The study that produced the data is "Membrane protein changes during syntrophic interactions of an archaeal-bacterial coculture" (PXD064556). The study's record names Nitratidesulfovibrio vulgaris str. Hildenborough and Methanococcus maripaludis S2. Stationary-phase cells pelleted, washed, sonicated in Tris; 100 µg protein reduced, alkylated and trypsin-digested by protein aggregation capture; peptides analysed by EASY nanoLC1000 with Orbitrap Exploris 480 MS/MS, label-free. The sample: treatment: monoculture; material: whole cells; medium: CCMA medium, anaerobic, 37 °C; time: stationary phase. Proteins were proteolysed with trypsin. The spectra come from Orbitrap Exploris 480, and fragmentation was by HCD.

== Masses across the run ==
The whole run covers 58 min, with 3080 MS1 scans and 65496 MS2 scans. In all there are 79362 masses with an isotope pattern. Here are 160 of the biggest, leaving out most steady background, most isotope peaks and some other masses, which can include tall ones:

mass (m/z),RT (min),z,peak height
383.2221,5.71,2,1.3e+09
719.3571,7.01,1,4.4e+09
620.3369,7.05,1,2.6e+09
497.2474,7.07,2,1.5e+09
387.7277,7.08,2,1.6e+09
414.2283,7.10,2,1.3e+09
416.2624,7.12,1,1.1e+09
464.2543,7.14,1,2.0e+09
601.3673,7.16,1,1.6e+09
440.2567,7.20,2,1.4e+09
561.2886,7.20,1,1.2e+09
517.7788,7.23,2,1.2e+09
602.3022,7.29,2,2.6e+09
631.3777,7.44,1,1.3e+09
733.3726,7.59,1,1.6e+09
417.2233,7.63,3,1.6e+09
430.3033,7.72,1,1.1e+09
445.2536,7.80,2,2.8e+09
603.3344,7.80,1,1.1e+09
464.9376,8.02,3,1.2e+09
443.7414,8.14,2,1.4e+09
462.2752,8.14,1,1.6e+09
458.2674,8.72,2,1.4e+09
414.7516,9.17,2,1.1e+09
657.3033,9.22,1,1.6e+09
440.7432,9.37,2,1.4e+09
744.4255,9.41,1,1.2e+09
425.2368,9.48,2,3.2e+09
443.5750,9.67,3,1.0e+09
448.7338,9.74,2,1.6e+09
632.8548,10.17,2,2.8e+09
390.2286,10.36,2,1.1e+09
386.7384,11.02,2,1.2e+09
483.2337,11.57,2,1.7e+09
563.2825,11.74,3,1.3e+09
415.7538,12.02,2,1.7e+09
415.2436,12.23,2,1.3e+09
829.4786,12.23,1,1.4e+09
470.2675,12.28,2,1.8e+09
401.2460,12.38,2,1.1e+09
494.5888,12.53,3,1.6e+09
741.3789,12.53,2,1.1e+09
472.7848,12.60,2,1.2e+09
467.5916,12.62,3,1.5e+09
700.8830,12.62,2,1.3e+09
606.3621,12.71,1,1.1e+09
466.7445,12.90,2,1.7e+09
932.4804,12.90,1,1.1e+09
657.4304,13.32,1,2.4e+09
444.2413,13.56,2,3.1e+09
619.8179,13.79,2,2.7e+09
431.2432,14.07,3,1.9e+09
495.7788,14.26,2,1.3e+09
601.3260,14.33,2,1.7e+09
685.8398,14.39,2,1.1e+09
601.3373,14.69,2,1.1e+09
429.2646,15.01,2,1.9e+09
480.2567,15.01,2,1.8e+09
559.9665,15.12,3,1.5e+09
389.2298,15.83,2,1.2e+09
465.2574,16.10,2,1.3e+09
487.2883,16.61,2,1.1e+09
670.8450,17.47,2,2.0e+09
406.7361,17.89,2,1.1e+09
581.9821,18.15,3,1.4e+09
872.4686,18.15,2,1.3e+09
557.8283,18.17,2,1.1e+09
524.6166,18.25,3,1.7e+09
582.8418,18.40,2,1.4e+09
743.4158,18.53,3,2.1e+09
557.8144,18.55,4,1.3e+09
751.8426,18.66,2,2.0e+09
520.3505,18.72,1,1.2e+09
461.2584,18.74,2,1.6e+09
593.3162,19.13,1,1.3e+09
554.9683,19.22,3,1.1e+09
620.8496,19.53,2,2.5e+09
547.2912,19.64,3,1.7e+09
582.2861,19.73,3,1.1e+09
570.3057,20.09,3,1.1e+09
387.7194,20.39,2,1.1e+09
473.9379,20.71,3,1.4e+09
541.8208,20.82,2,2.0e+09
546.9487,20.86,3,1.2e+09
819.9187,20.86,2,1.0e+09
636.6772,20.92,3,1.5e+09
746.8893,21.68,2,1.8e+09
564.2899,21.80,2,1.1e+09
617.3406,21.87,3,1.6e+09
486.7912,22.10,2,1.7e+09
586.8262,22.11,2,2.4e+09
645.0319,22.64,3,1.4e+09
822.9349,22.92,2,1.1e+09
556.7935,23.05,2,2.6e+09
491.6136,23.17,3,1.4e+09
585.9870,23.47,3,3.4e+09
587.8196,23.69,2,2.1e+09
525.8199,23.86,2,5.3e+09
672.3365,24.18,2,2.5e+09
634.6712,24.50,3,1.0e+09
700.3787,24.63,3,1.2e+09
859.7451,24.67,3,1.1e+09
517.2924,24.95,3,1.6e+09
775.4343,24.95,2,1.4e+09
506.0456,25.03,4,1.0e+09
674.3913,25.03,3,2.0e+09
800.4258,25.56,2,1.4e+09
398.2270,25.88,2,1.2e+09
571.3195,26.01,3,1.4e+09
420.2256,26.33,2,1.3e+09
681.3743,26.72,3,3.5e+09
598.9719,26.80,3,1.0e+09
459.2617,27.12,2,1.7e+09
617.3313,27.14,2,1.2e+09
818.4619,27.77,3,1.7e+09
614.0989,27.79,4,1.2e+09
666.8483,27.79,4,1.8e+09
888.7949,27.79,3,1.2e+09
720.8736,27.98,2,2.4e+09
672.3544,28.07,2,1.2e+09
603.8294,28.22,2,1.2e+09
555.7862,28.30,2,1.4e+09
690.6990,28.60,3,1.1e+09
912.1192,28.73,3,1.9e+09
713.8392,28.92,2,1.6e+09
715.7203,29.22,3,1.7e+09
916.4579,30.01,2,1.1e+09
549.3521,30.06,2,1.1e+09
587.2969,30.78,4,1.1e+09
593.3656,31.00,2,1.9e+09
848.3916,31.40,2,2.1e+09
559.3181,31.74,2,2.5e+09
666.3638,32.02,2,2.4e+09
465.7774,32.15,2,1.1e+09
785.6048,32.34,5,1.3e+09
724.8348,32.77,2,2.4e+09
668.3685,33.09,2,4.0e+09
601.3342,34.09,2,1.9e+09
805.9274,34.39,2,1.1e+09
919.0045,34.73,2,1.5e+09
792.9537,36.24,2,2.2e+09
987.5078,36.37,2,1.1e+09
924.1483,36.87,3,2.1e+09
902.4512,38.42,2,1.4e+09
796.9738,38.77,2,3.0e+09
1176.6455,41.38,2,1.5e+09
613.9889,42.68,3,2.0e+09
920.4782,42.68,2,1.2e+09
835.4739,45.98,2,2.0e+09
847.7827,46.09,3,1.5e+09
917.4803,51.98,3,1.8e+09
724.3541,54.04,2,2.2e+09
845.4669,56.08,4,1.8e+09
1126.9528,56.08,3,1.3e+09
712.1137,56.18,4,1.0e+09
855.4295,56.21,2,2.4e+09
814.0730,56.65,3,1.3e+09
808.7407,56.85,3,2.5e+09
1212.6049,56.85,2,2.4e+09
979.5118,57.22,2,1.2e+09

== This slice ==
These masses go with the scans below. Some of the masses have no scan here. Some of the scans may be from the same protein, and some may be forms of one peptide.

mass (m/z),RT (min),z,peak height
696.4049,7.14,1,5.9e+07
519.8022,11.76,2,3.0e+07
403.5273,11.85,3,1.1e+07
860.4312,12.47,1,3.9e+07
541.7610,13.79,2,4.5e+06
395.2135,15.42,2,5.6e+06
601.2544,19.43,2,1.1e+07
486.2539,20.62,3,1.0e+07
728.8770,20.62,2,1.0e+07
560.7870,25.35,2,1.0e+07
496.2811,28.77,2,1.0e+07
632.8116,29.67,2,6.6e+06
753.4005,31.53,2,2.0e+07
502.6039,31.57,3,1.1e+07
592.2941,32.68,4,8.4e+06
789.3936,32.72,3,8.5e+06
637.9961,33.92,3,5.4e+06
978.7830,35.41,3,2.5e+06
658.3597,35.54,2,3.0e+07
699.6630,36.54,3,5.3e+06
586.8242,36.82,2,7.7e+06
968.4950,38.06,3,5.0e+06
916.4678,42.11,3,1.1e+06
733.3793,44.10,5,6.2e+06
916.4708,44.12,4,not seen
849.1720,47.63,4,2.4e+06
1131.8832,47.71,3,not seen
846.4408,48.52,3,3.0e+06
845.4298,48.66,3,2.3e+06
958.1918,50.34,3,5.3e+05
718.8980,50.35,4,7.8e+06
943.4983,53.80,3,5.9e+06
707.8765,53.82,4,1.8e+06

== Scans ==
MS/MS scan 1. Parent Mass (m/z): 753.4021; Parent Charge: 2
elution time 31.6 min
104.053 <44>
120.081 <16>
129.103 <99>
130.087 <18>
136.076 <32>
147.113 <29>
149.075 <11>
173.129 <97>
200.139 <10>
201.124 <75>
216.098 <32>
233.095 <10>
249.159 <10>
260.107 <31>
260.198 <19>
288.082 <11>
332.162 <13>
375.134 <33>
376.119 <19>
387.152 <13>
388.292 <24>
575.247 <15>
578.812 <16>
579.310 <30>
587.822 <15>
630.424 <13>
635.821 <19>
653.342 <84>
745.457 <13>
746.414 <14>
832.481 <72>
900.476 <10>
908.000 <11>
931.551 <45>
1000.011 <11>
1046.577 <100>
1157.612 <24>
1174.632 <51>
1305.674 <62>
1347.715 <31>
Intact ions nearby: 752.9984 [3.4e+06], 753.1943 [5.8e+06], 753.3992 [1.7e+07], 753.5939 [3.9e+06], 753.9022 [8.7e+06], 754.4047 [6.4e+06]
Fragment assignments:
147.113: y1
260.198: y2
388.292: y3
630.424: y5
832.481: y7
931.551: y8
1046.577: y9
1174.632: y10
587.822: y10^2
1305.674: y11
653.342: y11^2
201.124: b2
332.162: b3
575.247: b5
129.103: y1-H2O
130.087: y1-NH3
1157.612: y10-NH3
578.812: y10-H2O^2
579.310: y10-NH3^2
173.129: a2
260.107: internal-MQ
375.134: internal-MQD
104.053: imm M
Putative peptide: SIMQDVSDEIKLK, almost certain, 99%

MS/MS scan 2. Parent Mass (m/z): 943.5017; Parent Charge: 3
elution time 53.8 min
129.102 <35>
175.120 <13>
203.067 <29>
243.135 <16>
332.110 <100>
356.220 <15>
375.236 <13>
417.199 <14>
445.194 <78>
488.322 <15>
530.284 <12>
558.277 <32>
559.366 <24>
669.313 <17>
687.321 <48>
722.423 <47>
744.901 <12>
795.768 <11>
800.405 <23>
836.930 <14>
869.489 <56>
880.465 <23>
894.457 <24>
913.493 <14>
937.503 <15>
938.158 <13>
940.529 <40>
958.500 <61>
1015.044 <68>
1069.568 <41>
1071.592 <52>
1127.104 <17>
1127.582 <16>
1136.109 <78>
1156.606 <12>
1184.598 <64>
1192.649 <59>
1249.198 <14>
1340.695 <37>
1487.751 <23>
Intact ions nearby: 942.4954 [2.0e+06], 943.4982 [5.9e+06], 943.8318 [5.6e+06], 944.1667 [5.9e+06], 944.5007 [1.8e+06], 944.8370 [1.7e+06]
Fragment assignments:
175.120: y1
375.236: y3
488.322: y4
559.366: y5
722.423: y6
869.489: y7
940.529: y8
1069.568: y9
1184.598: y10
1340.695: y12
1487.751: y13
836.930: y15^2
894.457: y16^2
958.500: y17^2
1015.044: y18^2
1071.592: y19^2
1136.109: y20^2
1192.649: y21^2
1249.198: y22^2
203.067: b2
332.110: b3
445.194: b4
558.277: b5
687.321: b6
800.405: b7
913.493: b8
1156.606: b10
744.901: b13^2
880.465: b16^2
1127.104: y20-H2O^2
1127.582: y20-NH3^2
669.313: b6-H2O
417.199: a4
530.284: a5
937.503: p-H2O^3
243.135: internal-EL
356.220: internal-ELL
Putative peptide: SDELLEIIKDGKFGVDEAFYALSIR, almost certain, 99%

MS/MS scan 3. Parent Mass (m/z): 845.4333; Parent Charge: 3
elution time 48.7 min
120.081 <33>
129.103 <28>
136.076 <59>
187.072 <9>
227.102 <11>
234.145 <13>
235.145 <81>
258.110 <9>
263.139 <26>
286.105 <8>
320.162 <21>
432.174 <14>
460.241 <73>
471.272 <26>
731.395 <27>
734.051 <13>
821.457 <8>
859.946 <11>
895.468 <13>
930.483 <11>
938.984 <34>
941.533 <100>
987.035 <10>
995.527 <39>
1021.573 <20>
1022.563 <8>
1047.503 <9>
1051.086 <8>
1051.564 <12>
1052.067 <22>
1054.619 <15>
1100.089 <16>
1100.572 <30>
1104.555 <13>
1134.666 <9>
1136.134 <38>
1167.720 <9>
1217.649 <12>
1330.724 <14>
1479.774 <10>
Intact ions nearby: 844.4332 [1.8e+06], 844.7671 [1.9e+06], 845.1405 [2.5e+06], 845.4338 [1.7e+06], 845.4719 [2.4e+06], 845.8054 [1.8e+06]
Fragment assignments:
821.457: y7
1021.573: y9
1134.666: y10
859.946: y15^2
895.468: y16^2
938.984: y17^2
995.527: y18^2
1052.067: y19^2
432.174: b4
286.105: b3-H2O
120.081: imm F
Putative peptide: SSEQILSAFADNHITVFISAIDR, highly likely, 90%
Likely also present: YVGLDAEETFKLLIPLGTIPESK (3+, m/z 845.13): y2 234.145, b2 263.139, b3 320.162, y4 460.241, y7 731.395, y9 941.533, y10 1054.619, b13 1479.774

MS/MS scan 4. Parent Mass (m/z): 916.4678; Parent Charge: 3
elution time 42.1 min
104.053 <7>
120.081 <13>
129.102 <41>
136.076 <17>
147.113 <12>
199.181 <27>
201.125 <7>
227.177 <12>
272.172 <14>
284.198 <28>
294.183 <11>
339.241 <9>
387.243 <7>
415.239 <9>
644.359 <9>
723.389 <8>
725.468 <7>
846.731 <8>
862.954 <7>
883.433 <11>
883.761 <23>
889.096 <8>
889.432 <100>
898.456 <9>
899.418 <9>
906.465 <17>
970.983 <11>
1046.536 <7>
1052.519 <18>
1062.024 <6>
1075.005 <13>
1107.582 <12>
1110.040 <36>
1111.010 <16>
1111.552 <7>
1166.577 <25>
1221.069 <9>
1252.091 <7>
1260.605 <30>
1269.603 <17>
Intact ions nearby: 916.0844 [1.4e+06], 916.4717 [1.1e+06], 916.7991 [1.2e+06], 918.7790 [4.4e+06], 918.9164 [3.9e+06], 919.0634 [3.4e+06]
Fragment assignments:
147.113: y1
294.183: y2
862.954: y14^2
906.465: y15^2
970.983: y16^2
1052.519: y17^2
1110.040: y18^2
1166.577: y19^2
1260.605: y21^2
227.177: b2
284.198: b3
415.239: b4
129.102: y1-H2O
1252.091: y21-NH3^2
199.181: a2
387.243: a4
201.125: internal-SI
104.053: imm M
120.081: imm F
136.076: imm Y
Putative peptide: LLGMIDYESPEIDRETSINYLFK picked at isotope +1, highly likely, 90%

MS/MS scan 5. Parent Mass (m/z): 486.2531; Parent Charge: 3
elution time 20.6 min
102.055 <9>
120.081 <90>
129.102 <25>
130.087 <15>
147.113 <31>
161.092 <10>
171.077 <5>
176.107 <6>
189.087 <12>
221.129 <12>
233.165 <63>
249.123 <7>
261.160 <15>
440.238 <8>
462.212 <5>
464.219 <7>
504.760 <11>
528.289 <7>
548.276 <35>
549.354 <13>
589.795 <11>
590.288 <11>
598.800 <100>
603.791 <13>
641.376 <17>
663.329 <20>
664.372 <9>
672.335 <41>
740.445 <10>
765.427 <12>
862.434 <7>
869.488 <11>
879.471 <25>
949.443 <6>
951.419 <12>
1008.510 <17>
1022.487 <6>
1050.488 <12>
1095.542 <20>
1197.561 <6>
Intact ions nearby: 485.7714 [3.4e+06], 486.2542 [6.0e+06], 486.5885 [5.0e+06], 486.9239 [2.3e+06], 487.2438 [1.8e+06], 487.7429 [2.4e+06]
Fragment assignments:
147.113: y1
549.354: y4
765.427: y6
879.471: y7
440.238: y7^2
1008.510: y8
504.760: y8^2
1095.542: y9
548.276: y9^2
598.800: y10^2
672.335: y11^2
261.160: b2
129.102: y1-H2O
130.087: y1-NH3
589.795: y10-H2O^2
590.288: y10-NH3^2
663.329: y11-H2O^2
233.165: a2
161.092: internal-TS-CO
171.077: internal-TS-H2O
189.087: internal-TS
221.129: internal-FT-CO
249.123: internal-FT
102.055: imm E
120.081: imm F
Putative peptide: LFTSENTDRFVK, almost certain, 99%

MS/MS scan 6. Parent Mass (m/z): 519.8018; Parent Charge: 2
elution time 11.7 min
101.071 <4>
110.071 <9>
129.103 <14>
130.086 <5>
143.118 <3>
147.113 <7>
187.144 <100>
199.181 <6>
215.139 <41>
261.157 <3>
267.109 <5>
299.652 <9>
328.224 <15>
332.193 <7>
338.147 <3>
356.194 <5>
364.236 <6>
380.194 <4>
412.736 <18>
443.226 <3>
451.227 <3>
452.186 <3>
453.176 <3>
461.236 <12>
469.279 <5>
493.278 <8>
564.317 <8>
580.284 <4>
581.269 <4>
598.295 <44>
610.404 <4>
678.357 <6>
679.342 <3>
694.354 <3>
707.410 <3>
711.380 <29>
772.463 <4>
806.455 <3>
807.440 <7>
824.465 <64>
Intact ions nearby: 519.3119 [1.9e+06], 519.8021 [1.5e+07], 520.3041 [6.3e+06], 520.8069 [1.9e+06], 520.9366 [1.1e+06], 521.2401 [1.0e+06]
Fragment assignments:
147.113: y1
261.157: y2
332.193: y3
461.236: y4
598.295: y5
299.652: y5^2
711.380: y6
356.194: y6^2
824.465: y7
412.736: y7^2
469.279: y8^2
215.139: b2
328.224: b3
707.410: b6
129.103: y1-H2O
130.086: y1-NH3
443.226: y4-H2O
580.284: y5-H2O
581.269: y5-NH3
694.354: y6-NH3
806.455: y7-H2O
807.440: y7-NH3
187.144: a2
267.109: internal-HE
338.147: internal-HEA
364.236: internal-LIH
380.194: internal-IHE
493.278: internal-LIHE
110.071: imm H
Putative peptide: TILIHEANK, almost certain, 99%

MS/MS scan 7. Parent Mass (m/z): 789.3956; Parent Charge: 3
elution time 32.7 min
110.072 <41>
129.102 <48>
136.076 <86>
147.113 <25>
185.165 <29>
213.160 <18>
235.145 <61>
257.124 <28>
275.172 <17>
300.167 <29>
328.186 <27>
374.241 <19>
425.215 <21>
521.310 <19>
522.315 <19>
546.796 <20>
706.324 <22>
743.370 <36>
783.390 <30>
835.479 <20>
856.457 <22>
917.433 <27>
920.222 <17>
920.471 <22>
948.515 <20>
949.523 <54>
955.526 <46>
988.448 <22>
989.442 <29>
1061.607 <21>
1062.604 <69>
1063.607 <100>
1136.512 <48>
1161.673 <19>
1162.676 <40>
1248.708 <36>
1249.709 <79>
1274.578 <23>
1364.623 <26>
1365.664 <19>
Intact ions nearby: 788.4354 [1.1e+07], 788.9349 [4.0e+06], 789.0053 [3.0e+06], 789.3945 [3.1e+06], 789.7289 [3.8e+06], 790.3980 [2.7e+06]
Fragment assignments:
147.113: y1
1274.578: y10
706.324: y11^2
743.370: b7
856.457: b8
955.526: b9
546.796: b10^2
917.433: b16^2
129.102: y1-H2O
783.390: p-H2O^3
328.186: internal-DIV
110.072: imm H
Putative peptide: LRDSVGDIVHSWDSEHWLSK, about even, 45%; alternatively LRDSVGDIVHSWDSEHWISK, about even, 45%
The sequence fits with Ile and with Leu.
Likely also present: GAAGASVLNAELFVQK (2+, m/z 787.93): b4 257.124, y2 275.172, y3 374.241, y4 521.310, y8 948.515, y9 1061.607

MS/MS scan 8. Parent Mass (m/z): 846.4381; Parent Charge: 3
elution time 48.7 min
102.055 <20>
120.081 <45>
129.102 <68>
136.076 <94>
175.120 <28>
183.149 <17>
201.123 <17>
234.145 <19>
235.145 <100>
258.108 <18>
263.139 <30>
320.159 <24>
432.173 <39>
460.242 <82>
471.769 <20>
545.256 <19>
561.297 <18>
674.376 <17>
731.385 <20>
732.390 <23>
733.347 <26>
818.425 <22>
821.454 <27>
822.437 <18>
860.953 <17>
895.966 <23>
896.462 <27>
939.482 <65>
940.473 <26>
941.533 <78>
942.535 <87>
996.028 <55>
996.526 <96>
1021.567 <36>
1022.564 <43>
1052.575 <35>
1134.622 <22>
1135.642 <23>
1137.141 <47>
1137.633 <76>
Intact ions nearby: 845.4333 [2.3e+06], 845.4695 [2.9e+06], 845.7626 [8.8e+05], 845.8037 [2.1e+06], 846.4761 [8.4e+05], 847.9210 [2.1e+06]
Fragment assignments:
175.120: y1
561.297: y5
674.376: y6
821.454: y7
1021.567: y9
895.966: y16^2
939.482: y17^2
996.028: y18^2
1052.575: y19^2
432.173: b4
545.256: b5
102.055: imm E
120.081: imm F
896.462: y16^2 iso1
996.526: y18^2 iso1
1022.564: y9 iso1
Putative peptide: SSEQILSAFADN[Deamidated]HITVFISAIDR picked at isotope +2, highly likely, 90%

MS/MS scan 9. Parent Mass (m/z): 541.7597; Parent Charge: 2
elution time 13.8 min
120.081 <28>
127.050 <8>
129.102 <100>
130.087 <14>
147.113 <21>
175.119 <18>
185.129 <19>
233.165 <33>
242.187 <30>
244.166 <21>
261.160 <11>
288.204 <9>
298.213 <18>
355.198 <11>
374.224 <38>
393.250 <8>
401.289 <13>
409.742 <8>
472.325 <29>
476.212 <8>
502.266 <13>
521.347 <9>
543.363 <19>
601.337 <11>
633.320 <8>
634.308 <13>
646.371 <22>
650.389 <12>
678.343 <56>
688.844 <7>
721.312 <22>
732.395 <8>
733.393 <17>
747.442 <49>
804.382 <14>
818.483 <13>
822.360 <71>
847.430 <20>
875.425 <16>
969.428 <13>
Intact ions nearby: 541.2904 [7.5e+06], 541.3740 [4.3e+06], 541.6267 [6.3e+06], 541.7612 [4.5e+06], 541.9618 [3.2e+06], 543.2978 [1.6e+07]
Against scan 5, the neutral mass is about 374.23 Da lighter. Recurring here: that scan's b2. Moved by the same mass: scan 5's y4 to 175.119 (y1 here), y9 to 721.312 (y6 here).
Fragment assignments:
175.119: y1
721.312: y6
822.360: y7
969.428: y8
261.160: b2
476.212: y8-H2O^2
233.165: a2
120.081: imm F
Putative peptide: LFTSENTDR, almost certain, 98%

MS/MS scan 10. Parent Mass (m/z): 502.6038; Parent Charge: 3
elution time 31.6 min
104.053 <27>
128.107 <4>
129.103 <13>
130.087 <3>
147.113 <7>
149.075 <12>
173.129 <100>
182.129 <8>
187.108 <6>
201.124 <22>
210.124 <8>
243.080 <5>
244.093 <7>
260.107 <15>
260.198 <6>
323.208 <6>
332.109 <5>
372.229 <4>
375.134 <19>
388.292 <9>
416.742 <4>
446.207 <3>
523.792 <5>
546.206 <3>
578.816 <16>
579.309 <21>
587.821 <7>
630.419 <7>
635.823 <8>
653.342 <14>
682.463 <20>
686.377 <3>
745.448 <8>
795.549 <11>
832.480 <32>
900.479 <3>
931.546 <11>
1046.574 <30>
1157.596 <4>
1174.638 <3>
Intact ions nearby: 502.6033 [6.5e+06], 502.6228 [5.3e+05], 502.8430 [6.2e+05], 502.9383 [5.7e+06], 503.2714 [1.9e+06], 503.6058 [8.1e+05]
Same neutral mass as scan 1, in a different charge state and at about the same time. Shared peaks include scan 1's y3, y5, y7, y8, y9, y10, y10^2 and y11^2.
Fragment assignments:
147.113: y1
260.198: y2
388.292: y3
630.419: y5
745.448: y6
832.480: y7
416.742: y7^2
931.546: y8
1046.574: y9
523.792: y9^2
1174.638: y10
587.821: y10^2
653.342: y11^2
201.124: b2
129.103: y1-H2O
130.087: y1-NH3
578.816: y10-H2O^2
579.309: y10-NH3^2
173.129: a2
187.108: internal-VS
244.093: internal-QD
260.107: internal-MQ
332.109: internal-SDE
375.134: internal-MQD
104.053: imm M
Putative peptide: SIMQDVSDEIKLK, almost certain, 99%

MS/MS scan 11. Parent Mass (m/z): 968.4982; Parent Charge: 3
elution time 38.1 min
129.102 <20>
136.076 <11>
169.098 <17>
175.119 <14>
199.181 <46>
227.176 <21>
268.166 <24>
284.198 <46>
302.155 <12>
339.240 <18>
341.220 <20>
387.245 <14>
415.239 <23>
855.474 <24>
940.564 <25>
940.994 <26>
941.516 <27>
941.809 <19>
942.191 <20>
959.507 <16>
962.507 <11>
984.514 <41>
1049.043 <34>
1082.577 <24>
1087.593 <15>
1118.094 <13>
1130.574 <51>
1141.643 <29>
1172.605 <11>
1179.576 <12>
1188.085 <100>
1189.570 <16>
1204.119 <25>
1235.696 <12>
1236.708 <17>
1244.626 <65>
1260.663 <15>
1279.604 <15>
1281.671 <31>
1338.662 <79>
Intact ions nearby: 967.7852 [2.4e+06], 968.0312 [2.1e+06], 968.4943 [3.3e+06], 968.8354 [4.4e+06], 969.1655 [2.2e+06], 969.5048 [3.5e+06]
Fragment assignments:
175.119: y1
1141.643: y9
940.994: y15^2
984.514: y16^2
1049.043: y17^2
1130.574: y18^2
1188.085: y19^2
1244.626: y20^2
1338.662: y22^2
227.176: b2
284.198: b3
415.239: b4
1179.576: y19-NH3^2
199.181: a2
387.245: a4
302.155: internal-LGM
136.076: imm Y
Putative peptide: LLGMIDYESPEIDRETSINYLFKR picked at isotope +1, highly likely, 90%

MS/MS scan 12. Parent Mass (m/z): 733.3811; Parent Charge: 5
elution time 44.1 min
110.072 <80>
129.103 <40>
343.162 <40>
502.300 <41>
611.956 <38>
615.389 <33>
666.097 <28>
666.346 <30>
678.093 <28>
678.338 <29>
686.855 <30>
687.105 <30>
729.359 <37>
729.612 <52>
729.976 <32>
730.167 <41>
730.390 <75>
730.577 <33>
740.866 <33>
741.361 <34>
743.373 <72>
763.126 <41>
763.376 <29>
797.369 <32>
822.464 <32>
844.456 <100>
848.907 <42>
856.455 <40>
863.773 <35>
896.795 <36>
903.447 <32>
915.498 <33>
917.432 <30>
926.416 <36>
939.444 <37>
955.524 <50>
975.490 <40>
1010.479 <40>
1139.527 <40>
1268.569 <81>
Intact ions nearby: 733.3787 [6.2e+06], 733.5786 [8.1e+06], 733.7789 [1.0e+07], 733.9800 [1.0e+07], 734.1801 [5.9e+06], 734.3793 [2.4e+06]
Fragment assignments:
502.300: y5
615.389: y6
844.456: y8
975.490: y9
822.464: y15^2
915.498: y16^2
903.447: y23^3
743.373: b7
856.455: b8
955.524: b9
740.866: b13^2
848.907: b15^2
917.432: b16^2
611.956: b16^3
1010.479: b17^2
896.795: b23^3
129.103: y1-H2O
729.976: p-NH3^5
343.162: internal-NDL
110.072: imm H
741.361: b13^2 iso1
Putative peptide: LRDSVGDIVHSWDSEHWLSKINLMNDLGNLAK, about even, 45%; alternatively LRDSVGDIVHSWDSEHWISKINLMNDLGNLAK, about even, 45%
The sequence fits with Ile and with Leu.

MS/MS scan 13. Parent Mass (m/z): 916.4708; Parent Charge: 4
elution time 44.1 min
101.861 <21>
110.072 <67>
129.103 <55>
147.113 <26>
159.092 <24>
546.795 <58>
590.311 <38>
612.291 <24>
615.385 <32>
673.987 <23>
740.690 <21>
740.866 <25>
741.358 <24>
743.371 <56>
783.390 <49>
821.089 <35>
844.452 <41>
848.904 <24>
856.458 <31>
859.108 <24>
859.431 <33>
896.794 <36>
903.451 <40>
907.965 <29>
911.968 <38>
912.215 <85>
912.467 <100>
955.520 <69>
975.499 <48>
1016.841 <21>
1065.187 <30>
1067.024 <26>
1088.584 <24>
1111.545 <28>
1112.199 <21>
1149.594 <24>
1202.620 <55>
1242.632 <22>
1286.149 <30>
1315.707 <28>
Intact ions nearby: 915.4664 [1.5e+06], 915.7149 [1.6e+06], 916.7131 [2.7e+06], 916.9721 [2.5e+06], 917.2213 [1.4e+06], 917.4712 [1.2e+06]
Fragment assignments:
147.113: y1
615.385: y6
844.452: y8
975.499: y9
1088.584: y10
1202.620: y11
1315.707: y12
1149.594: y20^2
1242.632: y21^2
1286.149: y22^2
903.451: y23^3
743.371: b7
856.458: b8
955.520: b9
546.795: b10^2
590.311: b11^2
740.866: b13^2
848.904: b15^2
673.987: b17^3
1067.024: b18^2
740.690: b19^3
783.390: b20^3
821.089: b21^3
859.108: b22^3
896.794: b23^3
1016.841: b26^3
1111.545: b29^3
129.103: y1-H2O
911.968: p-H2O^4
912.215: p-NH3^4
110.072: imm H
159.092: imm W
912.467: p-NH3^4 iso1
Putative peptide: LRDSVGDIVHSWDSEHWLSKINLMNDLGNLAK, about even, 50%; alternatively LRDSVGDIVHSWDSEHWISKINLMNDLGNLAK, about even, 50%
The sequence fits with Ile and with Leu.

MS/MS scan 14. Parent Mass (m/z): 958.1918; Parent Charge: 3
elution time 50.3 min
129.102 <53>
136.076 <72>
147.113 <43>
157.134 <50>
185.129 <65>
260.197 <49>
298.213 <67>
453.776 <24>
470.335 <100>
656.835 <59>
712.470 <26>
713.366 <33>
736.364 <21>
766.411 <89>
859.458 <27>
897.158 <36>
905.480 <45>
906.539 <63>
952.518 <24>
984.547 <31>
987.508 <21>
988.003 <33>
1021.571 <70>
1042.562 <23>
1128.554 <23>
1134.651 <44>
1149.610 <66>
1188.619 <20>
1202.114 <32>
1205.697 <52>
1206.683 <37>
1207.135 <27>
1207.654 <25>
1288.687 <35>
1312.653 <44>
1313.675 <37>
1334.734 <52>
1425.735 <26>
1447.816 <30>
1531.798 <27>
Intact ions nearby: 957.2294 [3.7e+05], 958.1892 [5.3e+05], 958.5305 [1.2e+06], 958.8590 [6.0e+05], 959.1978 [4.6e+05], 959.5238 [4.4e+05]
Fragment assignments:
147.113: y1
260.197: y2
470.335: y4
712.470: y6
906.539: y8
453.776: y8^2
1021.571: y9
1134.651: y10
1205.697: y11
1334.734: y12
1447.816: y13
984.547: y17^2
185.129: b2
298.213: b3
905.480: b8
1149.610: b10
1312.653: b11
656.835: b11^2
1425.735: b12
713.366: b12^2
1202.114: b21^2
129.102: y1-H2O
157.134: a2
952.518: p-NH3^3
136.076: imm Y
Putative peptide: AILYNSKDPFYILEALDGHLEPILK, almost certain, 99%

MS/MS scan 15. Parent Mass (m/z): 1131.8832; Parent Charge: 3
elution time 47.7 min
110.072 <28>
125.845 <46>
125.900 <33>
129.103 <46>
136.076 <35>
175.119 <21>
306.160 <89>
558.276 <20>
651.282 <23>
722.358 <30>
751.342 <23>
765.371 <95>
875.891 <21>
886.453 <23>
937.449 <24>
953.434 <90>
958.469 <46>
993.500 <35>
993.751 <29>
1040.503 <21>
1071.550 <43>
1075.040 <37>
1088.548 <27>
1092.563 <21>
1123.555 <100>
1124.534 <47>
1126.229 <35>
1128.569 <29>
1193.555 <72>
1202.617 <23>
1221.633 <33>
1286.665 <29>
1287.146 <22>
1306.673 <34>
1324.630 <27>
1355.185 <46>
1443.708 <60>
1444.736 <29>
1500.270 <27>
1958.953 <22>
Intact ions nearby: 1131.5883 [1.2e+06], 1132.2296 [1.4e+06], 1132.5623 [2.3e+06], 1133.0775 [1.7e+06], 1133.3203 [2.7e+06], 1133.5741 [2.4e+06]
Fragment assignments:
1202.617: y11
875.891: b15^2
129.103: y1-H2O
958.469: y9-NH3
1071.550: y10-NH3
1126.229: p-NH3^3
110.072: imm H
Putative peptide: DSVGDIVHSWDSEHWLSKINLMNDLGNLAK, less likely, 30%; alternatively DSVGDIVHSWDSEHWISKINLMNDLGNLAK, less likely, 30%
The sequence fits with Ile and with Leu.

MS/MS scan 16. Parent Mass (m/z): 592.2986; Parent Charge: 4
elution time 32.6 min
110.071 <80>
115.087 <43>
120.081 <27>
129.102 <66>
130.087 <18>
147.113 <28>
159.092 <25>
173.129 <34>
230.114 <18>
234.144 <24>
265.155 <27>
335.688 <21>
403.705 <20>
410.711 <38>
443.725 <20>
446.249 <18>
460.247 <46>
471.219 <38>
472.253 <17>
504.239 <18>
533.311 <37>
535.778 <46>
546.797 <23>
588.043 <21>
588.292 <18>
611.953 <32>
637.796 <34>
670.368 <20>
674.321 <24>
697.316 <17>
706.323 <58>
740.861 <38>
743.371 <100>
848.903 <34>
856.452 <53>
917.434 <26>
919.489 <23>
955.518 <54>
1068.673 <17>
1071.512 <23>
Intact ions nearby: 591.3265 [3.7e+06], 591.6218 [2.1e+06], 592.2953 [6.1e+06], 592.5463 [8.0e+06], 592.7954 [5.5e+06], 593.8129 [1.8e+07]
Fragment assignments:
147.113: y1
234.144: y2
533.311: y4
670.368: y5
335.688: y5^2
443.725: y7^2
637.796: y10^2
706.323: y11^2
471.219: y11^3
504.239: y12^3
472.253: b4
743.371: b7
856.452: b8
955.518: b9
546.797: b10^2
740.861: b13^2
848.903: b15^2
917.434: b16^2
611.953: b16^3
129.102: y1-H2O
130.087: y1-NH3
697.316: y11-H2O^2
588.043: p-NH3^4
110.071: imm H
159.092: imm W
588.292: p-NH3^4 iso1
Putative peptide: LRDSVGDIVHSWDSEHWLSK, about even, 50%; alternatively LRDSVGDIVHSWDSEHWISK, about even, 50%
The sequence fits with Ile and with Leu.

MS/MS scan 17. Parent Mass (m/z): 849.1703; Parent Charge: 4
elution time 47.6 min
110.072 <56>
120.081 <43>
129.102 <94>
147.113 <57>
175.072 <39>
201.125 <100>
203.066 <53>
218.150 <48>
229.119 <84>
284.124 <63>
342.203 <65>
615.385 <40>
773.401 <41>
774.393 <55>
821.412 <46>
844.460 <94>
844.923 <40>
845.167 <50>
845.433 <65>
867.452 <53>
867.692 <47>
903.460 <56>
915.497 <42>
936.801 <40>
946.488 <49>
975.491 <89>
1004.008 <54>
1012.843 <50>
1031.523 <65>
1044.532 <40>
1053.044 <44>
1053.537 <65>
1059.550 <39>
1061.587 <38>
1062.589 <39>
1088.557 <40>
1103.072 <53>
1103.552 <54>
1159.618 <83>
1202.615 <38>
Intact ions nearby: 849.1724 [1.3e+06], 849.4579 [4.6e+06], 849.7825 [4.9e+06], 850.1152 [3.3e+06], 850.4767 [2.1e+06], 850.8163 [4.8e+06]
Fragment assignments:
147.113: y1
218.150: y2
615.385: y6
844.460: y8
975.491: y9
1088.557: y10
1202.615: y11
915.497: y16^2
903.460: y23^3
1031.523: y27^3
203.066: b2
129.102: y1-H2O
201.125: y2-NH3
284.124: b3-H2O
175.072: a2
844.923: p-NH3^4
229.119: internal-DI
110.072: imm H
845.167: p-NH3^4 iso1
Putative peptide: DSVGDIVHSWDSEHWLSKINLMNDLGNLAK, about even, 45%; alternatively DSVGDIVHSWDSEHWISKINLMNDLGNLAK, about even, 45%
The sequence fits with Ile and with Leu.

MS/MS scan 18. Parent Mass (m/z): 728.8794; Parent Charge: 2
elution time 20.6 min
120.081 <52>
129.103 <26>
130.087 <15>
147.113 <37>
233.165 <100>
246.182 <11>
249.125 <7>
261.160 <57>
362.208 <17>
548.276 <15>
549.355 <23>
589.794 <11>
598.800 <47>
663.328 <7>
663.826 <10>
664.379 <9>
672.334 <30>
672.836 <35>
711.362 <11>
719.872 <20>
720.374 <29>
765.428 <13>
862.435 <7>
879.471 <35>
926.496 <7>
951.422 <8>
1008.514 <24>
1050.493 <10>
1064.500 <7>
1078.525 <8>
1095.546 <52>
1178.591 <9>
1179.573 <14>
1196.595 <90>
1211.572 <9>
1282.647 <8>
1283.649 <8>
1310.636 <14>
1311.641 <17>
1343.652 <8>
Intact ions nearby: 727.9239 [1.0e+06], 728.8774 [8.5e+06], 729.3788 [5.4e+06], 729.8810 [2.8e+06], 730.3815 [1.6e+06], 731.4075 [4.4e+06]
The same neutral mass as scan 5, in a different charge state and at about the same time. The peaks in common include that scan's y4, y6, y7, y8, y9, y9^2, y10^2 and y11^2.
Fragment assignments:
147.113: y1
246.182: y2
549.355: y4
664.379: y5
765.428: y6
879.471: y7
1008.514: y8
1095.546: y9
548.276: y9^2
1196.595: y10
598.800: y10^2
1343.652: y11
672.334: y11^2
261.160: b2
362.208: b3
1064.500: b9
1211.572: b10
1310.636: b11
129.103: y1-H2O
130.087: y1-NH3
1078.525: y9-NH3
1178.591: y10-H2O
1179.573: y10-NH3
589.794: y10-H2O^2
663.328: y11-H2O^2
663.826: y11-NH3^2
233.165: a2
1282.647: a11
719.872: p-H2O^2
249.125: internal-FT
120.081: imm F
672.836: y11^2 iso1
720.374: p-H2O^2 iso1
1283.649: a11 iso1
1311.641: b11 iso1
Putative peptide: LFTSENTDRFVK, almost certain, 99%

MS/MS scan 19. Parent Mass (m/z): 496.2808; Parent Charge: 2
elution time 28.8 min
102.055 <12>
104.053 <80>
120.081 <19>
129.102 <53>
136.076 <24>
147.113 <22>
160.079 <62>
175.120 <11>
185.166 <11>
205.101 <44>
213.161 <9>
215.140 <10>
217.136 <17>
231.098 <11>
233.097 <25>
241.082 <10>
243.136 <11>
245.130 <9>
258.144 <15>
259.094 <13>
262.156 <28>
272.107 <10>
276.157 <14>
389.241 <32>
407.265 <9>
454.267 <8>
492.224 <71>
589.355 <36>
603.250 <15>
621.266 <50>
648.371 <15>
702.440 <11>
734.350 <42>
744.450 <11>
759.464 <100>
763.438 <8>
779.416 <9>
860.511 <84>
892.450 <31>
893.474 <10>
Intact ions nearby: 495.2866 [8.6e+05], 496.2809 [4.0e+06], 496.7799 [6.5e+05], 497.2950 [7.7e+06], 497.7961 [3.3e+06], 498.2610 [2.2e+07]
Fragment assignments:
147.113: y1
276.157: y2
389.241: y3
589.355: y5
702.440: y6
759.464: y7
860.511: y8
233.097: b2
129.102: y1-H2O
258.144: y2-H2O
272.107: b3-H2O
205.101: a2
215.140: internal-LE-CO
243.136: internal-LE
102.055: imm E
104.053: imm M
Putative peptide: MTGLSILEK, almost certain, 99%

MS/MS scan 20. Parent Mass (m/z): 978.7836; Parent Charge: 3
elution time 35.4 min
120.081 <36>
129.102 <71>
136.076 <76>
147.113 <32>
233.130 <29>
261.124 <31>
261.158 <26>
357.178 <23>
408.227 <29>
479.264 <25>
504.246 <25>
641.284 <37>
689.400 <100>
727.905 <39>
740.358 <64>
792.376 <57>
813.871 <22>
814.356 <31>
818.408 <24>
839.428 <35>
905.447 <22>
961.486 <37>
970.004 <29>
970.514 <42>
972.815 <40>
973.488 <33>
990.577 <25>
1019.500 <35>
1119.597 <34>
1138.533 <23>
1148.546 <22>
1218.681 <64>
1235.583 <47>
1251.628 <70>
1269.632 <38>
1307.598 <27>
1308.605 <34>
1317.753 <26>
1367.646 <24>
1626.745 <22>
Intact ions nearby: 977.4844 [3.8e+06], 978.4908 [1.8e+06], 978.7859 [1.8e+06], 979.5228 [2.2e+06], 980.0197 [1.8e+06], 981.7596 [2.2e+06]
Fragment assignments:
147.113: y1
792.376: y7
905.447: y8
1019.500: y9
1148.546: y10
1235.583: y11
1626.745: y14
813.871: y14^2
261.158: b2
504.246: b4
818.408: b7
1307.598: b11
129.102: y1-H2O
357.178: internal-LNE
120.081: imm F
136.076: imm Y
1308.605: b11 iso1
Putative peptide: FLNELSNPDNYPYMSENIDENSVTK picked at isotope +1, highly likely, 90%

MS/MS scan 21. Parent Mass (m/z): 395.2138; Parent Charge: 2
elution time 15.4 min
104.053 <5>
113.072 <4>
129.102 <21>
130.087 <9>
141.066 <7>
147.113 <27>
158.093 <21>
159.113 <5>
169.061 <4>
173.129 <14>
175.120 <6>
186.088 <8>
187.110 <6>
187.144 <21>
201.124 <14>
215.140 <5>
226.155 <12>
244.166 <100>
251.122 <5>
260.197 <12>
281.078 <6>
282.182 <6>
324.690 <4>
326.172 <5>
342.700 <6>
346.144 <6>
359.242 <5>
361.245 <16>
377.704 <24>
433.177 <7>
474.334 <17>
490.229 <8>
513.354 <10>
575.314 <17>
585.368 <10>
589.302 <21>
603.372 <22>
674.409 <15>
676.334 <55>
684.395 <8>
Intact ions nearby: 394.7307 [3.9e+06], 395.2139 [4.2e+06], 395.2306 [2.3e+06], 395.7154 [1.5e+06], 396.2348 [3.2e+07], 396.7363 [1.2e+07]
Fragment assignments:
147.113: y1
244.166: y2
490.229: y4
589.302: y5
676.334: y6
201.124: b2
129.102: y1-H2O
130.087: y1-NH3
226.155: y2-H2O
282.182: b3-H2O
173.129: a2
346.144: internal-VMD
433.177: internal-SVMD
104.053: imm M
Putative peptide: ISVMDPK, almost certain, 99%

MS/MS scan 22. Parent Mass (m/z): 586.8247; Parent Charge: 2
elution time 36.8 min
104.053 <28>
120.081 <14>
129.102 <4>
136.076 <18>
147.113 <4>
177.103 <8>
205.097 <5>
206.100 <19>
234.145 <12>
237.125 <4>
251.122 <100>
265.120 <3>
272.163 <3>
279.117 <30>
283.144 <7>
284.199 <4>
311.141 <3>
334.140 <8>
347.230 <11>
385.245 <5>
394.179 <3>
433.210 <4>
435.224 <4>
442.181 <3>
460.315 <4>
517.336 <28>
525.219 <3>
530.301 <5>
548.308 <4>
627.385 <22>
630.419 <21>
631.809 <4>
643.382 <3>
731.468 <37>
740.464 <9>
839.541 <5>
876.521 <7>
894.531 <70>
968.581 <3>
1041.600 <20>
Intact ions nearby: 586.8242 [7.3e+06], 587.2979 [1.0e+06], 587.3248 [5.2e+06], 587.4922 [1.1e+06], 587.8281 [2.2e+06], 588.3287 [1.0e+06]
Fragment assignments:
147.113: y1
234.145: y2
347.230: y3
460.315: y4
517.336: y5
630.419: y6
731.468: y7
894.531: y8
1041.600: y9
279.117: b2
442.181: b3
129.102: y1-H2O
876.521: y8-H2O
525.219: b4-H2O
251.122: a2
237.125: internal-YT-CO
265.120: internal-YT
272.163: internal-TIG
283.144: internal-FY-CO
284.199: internal-IGL
311.141: internal-FY
385.245: internal-TIGL
435.224: internal-YTIG
104.053: imm M
120.081: imm F
136.076: imm Y
Putative peptide: MFYTIGLLSK, almost certain, 99%
Likely also present: GFEVIPIEIR (2+, m/z 586.84): b2 205.097, b3 334.140, b4 433.210, y5 627.385, y6 740.464, y7 839.541, y8 968.581

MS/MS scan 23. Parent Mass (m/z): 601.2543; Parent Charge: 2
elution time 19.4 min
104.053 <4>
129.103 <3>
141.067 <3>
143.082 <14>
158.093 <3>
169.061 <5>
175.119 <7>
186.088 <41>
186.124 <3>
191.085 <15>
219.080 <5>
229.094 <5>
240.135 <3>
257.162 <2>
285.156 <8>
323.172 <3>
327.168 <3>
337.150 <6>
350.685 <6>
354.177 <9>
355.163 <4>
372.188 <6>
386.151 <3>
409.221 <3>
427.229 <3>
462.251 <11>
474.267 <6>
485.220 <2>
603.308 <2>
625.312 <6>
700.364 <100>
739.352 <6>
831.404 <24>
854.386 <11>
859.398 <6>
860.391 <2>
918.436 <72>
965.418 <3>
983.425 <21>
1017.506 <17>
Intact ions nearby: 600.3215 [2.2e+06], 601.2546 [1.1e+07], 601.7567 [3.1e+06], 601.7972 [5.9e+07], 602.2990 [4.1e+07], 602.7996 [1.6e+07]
Fragment assignments:
175.119: y1
462.251: y4
625.312: y5
739.352: y6
854.386: y7
983.425: y8
219.080: b2
158.093: y1-NH3
257.162: y2-NH3
965.418: y8-H2O
191.085: a2
104.053: imm M
Putative peptide: SMEDNYGMVR, almost certain, 99%
Likely also present: ANVSMPEVAER (2+, m/z 601.80): b2 186.088, b3 285.156, b4 372.188, y4 474.267, y5 603.308, y6 700.364, y7 831.404, y8 918.436, y9 1017.506

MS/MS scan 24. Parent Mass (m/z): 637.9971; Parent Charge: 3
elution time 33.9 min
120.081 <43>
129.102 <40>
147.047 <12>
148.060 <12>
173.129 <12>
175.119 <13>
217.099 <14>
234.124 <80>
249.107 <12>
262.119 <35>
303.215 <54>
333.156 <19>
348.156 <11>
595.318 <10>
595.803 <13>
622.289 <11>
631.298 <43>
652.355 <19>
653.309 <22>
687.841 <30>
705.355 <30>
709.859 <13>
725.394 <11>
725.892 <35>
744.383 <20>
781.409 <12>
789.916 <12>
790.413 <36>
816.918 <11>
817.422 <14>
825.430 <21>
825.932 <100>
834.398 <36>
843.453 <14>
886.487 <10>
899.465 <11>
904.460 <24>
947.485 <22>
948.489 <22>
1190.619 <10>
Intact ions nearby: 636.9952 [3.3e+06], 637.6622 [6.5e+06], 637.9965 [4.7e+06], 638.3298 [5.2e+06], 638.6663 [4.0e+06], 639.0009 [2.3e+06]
Fragment assignments:
175.119: y1
303.215: y2
705.355: y6
834.398: y7
947.485: y8
595.318: y10^2
725.394: y12^2
789.916: y13^2
825.430: y14^2
262.119: b2
333.156: b3
816.918: y14-NH3^2
234.124: a2
348.156: internal-FAE
120.081: imm F
725.892: y12^2 iso1
790.413: y13^2 iso1
817.422: y14-NH3^2 iso1
825.932: y14^2 iso1
948.489: y8 iso1
Putative peptide: NFAEFLNKIEGTEDKR picked at isotope +1, more likely than not, 65%; alternatively NFAEFLN[Deamidated]KIEGTEDKR, less likely, 35%
The 1 Da shift has two readings: isotope or deamidation.

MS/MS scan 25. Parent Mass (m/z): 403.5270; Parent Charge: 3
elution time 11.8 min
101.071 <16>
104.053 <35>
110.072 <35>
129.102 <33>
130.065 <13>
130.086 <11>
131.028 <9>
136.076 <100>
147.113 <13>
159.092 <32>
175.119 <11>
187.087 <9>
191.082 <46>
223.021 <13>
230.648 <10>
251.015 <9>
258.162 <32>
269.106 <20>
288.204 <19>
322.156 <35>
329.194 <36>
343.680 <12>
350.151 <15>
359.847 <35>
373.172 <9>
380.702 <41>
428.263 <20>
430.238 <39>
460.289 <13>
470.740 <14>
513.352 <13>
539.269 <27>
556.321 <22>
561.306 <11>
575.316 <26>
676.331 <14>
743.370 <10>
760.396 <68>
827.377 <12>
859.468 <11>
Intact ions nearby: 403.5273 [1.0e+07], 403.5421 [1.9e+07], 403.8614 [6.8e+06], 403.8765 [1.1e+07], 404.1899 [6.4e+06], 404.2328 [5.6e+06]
Fragment assignments:
147.113: y1
827.377: y6
470.740: y7^2
539.269: y8^2
359.847: y8^3
269.106: b2
129.102: y1-H2O
130.086: y1-NH3
104.053: imm M
110.072: imm H
159.092: imm W
Putative peptide: MHLNEHNWK, almost certain, 99%

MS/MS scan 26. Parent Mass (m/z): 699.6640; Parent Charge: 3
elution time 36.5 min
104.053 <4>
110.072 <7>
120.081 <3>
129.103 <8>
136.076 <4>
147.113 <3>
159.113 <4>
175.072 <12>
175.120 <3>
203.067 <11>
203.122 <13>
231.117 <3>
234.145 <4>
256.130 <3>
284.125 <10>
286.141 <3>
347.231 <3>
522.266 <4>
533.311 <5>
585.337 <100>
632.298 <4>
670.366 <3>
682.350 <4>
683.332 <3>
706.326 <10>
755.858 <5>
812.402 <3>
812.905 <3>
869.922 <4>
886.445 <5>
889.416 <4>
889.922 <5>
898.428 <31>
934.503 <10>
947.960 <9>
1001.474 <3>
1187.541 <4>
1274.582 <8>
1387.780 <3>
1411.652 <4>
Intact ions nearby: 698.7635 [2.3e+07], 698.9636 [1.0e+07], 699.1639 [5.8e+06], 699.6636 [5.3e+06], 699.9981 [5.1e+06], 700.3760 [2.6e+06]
Fragment assignments:
147.113: y1
234.145: y2
347.231: y3
533.311: y4
670.366: y5
886.445: y7
1001.474: y8
1187.541: y9
1274.582: y10
1411.652: y11
706.326: y11^2
755.858: y12^2
812.402: y13^2
869.922: y14^2
898.428: y15^2
947.960: y16^2
203.067: b2
129.103: y1-H2O
889.416: y15-H2O^2
889.922: y15-NH3^2
284.125: b3-H2O
175.072: a2
286.141: internal-GDI
110.072: imm H
812.905: y13^2 iso1
Putative peptide: DSVGDIVHSWDSEHWLSK, about even, 50%; alternatively DSVGDIVHSWDSEHWISK, about even, 50%
The sequence fits with Ile and with Leu.

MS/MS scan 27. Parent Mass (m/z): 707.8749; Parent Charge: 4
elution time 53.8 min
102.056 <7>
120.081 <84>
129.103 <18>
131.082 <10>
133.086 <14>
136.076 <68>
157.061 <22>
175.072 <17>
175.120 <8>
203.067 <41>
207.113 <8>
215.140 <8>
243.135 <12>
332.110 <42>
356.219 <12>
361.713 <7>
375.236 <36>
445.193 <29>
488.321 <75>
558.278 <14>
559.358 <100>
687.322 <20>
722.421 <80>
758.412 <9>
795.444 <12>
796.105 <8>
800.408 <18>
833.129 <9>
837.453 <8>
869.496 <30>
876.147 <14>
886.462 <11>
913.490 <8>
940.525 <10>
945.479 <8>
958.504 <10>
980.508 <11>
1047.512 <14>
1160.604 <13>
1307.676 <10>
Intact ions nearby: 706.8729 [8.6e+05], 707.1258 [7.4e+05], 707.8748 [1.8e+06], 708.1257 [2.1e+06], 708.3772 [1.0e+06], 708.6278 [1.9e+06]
Same neutral mass as scan 2, in a different charge state and at about the same time. The peaks in common include scan 2's y1, y3, y4, y5, y6, y7, y8 and y17^2.
Fragment assignments:
175.120: y1
375.236: y3
488.321: y4
559.358: y5
722.421: y6
361.713: y6^2
869.496: y7
940.525: y8
958.504: y17^2
795.444: y21^3
833.129: y22^3
876.147: y23^3
203.067: b2
332.110: b3
445.193: b4
558.278: b5
687.322: b6
800.408: b7
913.490: b8
980.508: b18^2
175.072: a2
215.140: internal-EL-CO
243.135: internal-EL
356.219: internal-ELL
102.056: imm E
120.081: imm F
136.076: imm Y
Putative peptide: SDELLEIIKDGKFGVDEAFYALSIR, almost certain, 99%

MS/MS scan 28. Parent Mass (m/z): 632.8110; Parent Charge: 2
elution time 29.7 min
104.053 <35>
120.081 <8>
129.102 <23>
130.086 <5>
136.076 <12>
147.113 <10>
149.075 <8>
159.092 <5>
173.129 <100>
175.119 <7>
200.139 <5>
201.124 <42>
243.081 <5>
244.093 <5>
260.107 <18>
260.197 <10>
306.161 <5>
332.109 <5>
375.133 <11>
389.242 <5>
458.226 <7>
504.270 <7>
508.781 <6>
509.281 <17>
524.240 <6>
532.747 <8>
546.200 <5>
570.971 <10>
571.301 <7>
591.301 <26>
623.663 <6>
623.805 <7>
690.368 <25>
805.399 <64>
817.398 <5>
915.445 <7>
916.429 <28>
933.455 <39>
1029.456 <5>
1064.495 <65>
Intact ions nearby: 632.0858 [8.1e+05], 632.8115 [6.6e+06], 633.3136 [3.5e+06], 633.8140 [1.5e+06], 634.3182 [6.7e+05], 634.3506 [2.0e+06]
Compared with scan 10, the neutral mass is about 241.18 Da lighter. The peaks in common include that scan's b2, y1 and y2. Moved by the same mass: that scan's y5 to 389.242 (y3 here), y6 to 504.270 (y4 here), y7 to 591.301 (y5 here), y8 to 690.368 (y6 here), y9 to 805.399 (y7 here).
Fragment assignments:
147.113: y1
260.197: y2
389.242: y3
504.270: y4
591.301: y5
690.368: y6
805.399: y7
933.455: y8
1064.495: y9
532.747: y9^2
201.124: b2
129.102: y1-H2O
130.086: y1-NH3
915.445: y8-H2O
916.429: y8-NH3
458.226: y8-H2O^2
524.240: y9-NH3^2
173.129: a2
623.805: p-H2O^2
244.093: internal-QD
260.107: internal-MQ
332.109: internal-SDE
375.133: internal-MQD
104.053: imm M
Putative peptide: SIMQDVSDEIK, almost certain, 99%

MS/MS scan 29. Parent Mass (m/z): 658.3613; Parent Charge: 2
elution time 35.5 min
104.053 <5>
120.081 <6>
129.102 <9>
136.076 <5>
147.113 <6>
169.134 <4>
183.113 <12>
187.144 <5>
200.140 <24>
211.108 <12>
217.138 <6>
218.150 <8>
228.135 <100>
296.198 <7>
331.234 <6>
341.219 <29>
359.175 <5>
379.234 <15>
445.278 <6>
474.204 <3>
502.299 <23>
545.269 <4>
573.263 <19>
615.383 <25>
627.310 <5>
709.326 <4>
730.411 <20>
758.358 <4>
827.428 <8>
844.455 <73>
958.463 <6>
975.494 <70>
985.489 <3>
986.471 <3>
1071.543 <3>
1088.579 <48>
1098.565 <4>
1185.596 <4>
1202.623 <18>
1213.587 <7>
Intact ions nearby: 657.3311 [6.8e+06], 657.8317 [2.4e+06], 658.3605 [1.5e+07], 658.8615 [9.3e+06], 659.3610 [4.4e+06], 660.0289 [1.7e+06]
Fragment assignments:
147.113: y1
218.150: y2
331.234: y3
445.278: y4
502.299: y5
615.383: y6
730.411: y7
844.455: y8
975.494: y9
1088.579: y10
1202.623: y11
228.135: b2
341.219: b3
1098.565: b10
129.102: y1-H2O
827.428: y8-NH3
958.463: y9-NH3
1071.543: y10-NH3
1185.596: y11-NH3
211.108: b2-NH3
200.140: a2
359.175: internal-NLM
474.204: internal-LMND
104.053: imm M
Putative peptide: INLMNDLGNLAK, almost certain, 99%

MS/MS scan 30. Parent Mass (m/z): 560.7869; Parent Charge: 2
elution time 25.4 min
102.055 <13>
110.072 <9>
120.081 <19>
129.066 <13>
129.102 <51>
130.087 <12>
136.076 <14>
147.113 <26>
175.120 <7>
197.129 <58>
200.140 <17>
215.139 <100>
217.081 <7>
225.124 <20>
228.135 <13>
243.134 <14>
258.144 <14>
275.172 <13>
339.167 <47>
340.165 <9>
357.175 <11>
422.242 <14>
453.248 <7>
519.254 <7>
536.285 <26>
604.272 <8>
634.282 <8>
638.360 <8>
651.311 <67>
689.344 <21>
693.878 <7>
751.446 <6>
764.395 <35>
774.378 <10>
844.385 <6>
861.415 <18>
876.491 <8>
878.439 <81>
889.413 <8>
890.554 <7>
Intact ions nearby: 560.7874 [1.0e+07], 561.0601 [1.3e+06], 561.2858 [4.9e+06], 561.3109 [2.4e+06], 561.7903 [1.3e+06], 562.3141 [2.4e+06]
Fragment assignments:
147.113: y1
275.172: y2
422.242: y3
536.285: y4
651.311: y5
764.395: y6
878.439: y7
243.134: b2
357.175: b3
129.102: y1-H2O
130.087: y1-NH3
258.144: y2-NH3
519.254: y4-NH3
634.282: y5-NH3
861.415: y7-NH3
225.124: b2-H2O
339.167: b3-H2O
102.055: a1
215.139: a2
200.140: internal-IN-CO
228.135: internal-IN
120.081: imm F
Putative peptide: EINLDNFQK, almost certain, 99%

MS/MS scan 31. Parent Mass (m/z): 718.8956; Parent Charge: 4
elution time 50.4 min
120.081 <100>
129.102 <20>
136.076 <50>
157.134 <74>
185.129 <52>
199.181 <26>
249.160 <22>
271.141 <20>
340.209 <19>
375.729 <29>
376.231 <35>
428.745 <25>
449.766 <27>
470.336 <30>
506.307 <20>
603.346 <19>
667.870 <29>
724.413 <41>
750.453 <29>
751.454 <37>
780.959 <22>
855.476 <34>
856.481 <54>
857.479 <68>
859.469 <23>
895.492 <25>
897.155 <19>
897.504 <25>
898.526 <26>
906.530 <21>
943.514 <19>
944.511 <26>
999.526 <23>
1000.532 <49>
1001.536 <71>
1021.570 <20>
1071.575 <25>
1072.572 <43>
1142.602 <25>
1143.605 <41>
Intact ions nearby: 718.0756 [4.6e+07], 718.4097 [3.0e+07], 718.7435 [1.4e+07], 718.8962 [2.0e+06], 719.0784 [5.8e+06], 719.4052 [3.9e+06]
The same neutral mass as scan 14, in a different charge state and at about the same time. Recurring here: that scan's b2, y4 and y9.
Fragment assignments:
470.336: y4
1021.570: y9
603.346: y11^2
667.870: y12^2
724.413: y13^2
780.959: y14^2
185.129: b2
129.102: y1-H2O
157.134: a2
120.081: imm F
136.076: imm Y
Putative peptide: AILYNSKDPFYILEALDGHLEPILK, highly likely, 90%
Likely also present: QAAIPVVAFIAAGSPPMILER (3+, m/z 717.74): b3 271.141, b8 750.453, y7 855.476, y9 999.526

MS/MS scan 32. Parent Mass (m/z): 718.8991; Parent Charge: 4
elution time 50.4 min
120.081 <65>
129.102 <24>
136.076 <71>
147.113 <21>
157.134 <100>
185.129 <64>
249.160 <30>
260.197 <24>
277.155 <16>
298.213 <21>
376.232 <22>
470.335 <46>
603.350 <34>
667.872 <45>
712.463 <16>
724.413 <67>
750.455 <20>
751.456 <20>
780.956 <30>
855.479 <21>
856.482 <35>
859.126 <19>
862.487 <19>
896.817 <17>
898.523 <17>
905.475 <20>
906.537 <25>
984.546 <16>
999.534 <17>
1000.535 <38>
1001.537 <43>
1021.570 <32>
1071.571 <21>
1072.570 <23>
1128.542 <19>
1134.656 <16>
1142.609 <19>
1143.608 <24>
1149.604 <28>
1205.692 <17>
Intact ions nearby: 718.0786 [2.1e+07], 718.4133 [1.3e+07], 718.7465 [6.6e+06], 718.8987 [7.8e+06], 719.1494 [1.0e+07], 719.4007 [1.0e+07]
The same neutral mass as scan 14, in a different charge state and at about the same time. Shared peaks include that scan's y2, y4, y6, y8, y9, y10, y11 and y17^2.
Fragment assignments:
147.113: y1
260.197: y2
470.335: y4
712.463: y6
906.537: y8
1021.570: y9
1134.656: y10
1205.692: y11
603.350: y11^2
667.872: y12^2
724.413: y13^2
780.956: y14^2
862.487: y15^2
984.546: y17^2
859.126: y22^3
896.817: y23^3
185.129: b2
298.213: b3
905.475: b8
1149.604: b10
129.102: y1-H2O
157.134: a2
249.160: internal-LY-CO
277.155: internal-LY
120.081: imm F
136.076: imm Y
Putative peptide: AILYNSKDPFYILEALDGHLEPILK, almost certain, 99%

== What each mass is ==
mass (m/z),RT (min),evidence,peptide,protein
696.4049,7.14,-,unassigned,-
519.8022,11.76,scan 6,TILIHEANK,HEAT repeat protein (Q6LYF8)
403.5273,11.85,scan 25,MHLNEHNWK,HEAT repeat protein (Q6LYF8)
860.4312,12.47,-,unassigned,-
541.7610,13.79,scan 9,LFTSENTDR,HEAT repeat protein (Q6LYF8)
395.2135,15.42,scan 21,ISVMDPK,HEAT repeat protein (Q6LYF8)
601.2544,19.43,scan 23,SMEDNYGMVR,HEAT repeat protein (Q6LYF8)
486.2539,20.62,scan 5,LFTSENTDRFVK,HEAT repeat protein (Q6LYF8)
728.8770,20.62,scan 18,LFTSENTDRFVK,HEAT repeat protein (Q6LYF8)
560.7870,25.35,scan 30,EINLDNFQK,HEAT repeat protein (Q6LYF8)
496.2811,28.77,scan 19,MTGLSILEK,HEAT repeat protein (Q6LYF8)
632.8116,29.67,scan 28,SIMQDVSDEIK,HEAT repeat protein (Q6LYF8)
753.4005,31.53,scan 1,SIMQDVSDEIKLK,HEAT repeat protein (Q6LYF8)
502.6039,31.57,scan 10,SIMQDVSDEIKLK,HEAT repeat protein (Q6LYF8)
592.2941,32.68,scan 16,LRDSVGDIVHSWDSEHWLSK (I or L uncertain),HEAT repeat protein (Q6LYF8)
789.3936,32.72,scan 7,LRDSVGDIVHSWDSEHWLSK (I or L uncertain),HEAT repeat protein (Q6LYF8)
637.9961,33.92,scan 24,NFAEFLNKIEGTEDKR picked at isotope +1 (uncertain),HEAT repeat protein (Q6LYF8)
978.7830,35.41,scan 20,FLNELSNPDNYPYMSENIDENSVTK picked at isotope +1,HEAT repeat protein (Q6LYF8)
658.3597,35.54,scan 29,INLMNDLGNLAK,HEAT repeat protein (Q6LYF8)
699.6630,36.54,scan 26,DSVGDIVHSWDSEHWLSK (I or L uncertain),HEAT repeat protein (Q6LYF8)
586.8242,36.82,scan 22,MFYTIGLLSK,HEAT repeat protein (Q6LYF8)
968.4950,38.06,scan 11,LLGMIDYESPEIDRETSINYLFKR picked at isotope +1,HEAT repeat protein (Q6LYF8)
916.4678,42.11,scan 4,LLGMIDYESPEIDRETSINYLFK picked at isotope +1,HEAT repeat protein (Q6LYF8)
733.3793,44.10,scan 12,LRDSVGDIVHSWDSEHWLSKINLMNDLGNLAK (I or L uncertain),HEAT repeat protein (Q6LYF8)
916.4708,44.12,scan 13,LRDSVGDIVHSWDSEHWLSKINLMNDLGNLAK (I or L uncertain),HEAT repeat protein (Q6LYF8)
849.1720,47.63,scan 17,DSVGDIVHSWDSEHWLSKINLMNDLGNLAK (I or L uncertain),HEAT repeat protein (Q6LYF8)
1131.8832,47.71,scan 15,DSVGDIVHSWDSEHWLSKINLMNDLGNLAK (only a guess),"HEAT repeat protein (Q6LYF8), if the peptide is right"
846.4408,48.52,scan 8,SSEQILSAFADN[Deamidated]HITVFISAIDR picked at isotope +2,HEAT repeat protein (Q6LYF8)
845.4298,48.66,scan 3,SSEQILSAFADNHITVFISAIDR,HEAT repeat protein (Q6LYF8)
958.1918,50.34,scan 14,AILYNSKDPFYILEALDGHLEPILK,HEAT repeat protein (Q6LYF8)
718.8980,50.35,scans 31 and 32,AILYNSKDPFYILEALDGHLEPILK,HEAT repeat protein (Q6LYF8)
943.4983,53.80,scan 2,SDELLEIIKDGKFGVDEAFYALSIR,HEAT repeat protein (Q6LYF8)
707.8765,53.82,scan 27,SDELLEIIKDGKFGVDEAFYALSIR,HEAT repeat protein (Q6LYF8)

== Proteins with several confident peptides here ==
- Scans 1, 2, 3, 4, 5, 6, 7, 8, 9, 10, 11, 12, 13, 14, 16, 17, 18, 19, 20, 21, 22, 23, 24, 25, 26, 27, 28, 29, 30, 31 and 32: 23 peptides of HEAT repeat protein (MMP1033, Q6LYF8). These scans cover residues 242-253, 256-265, 272-280, 330-422, 438-447, 456-480, 498-513, 552-560, 645-653, 656-671 and 699-747 of its 976 residues. Scan 15 may belong here too.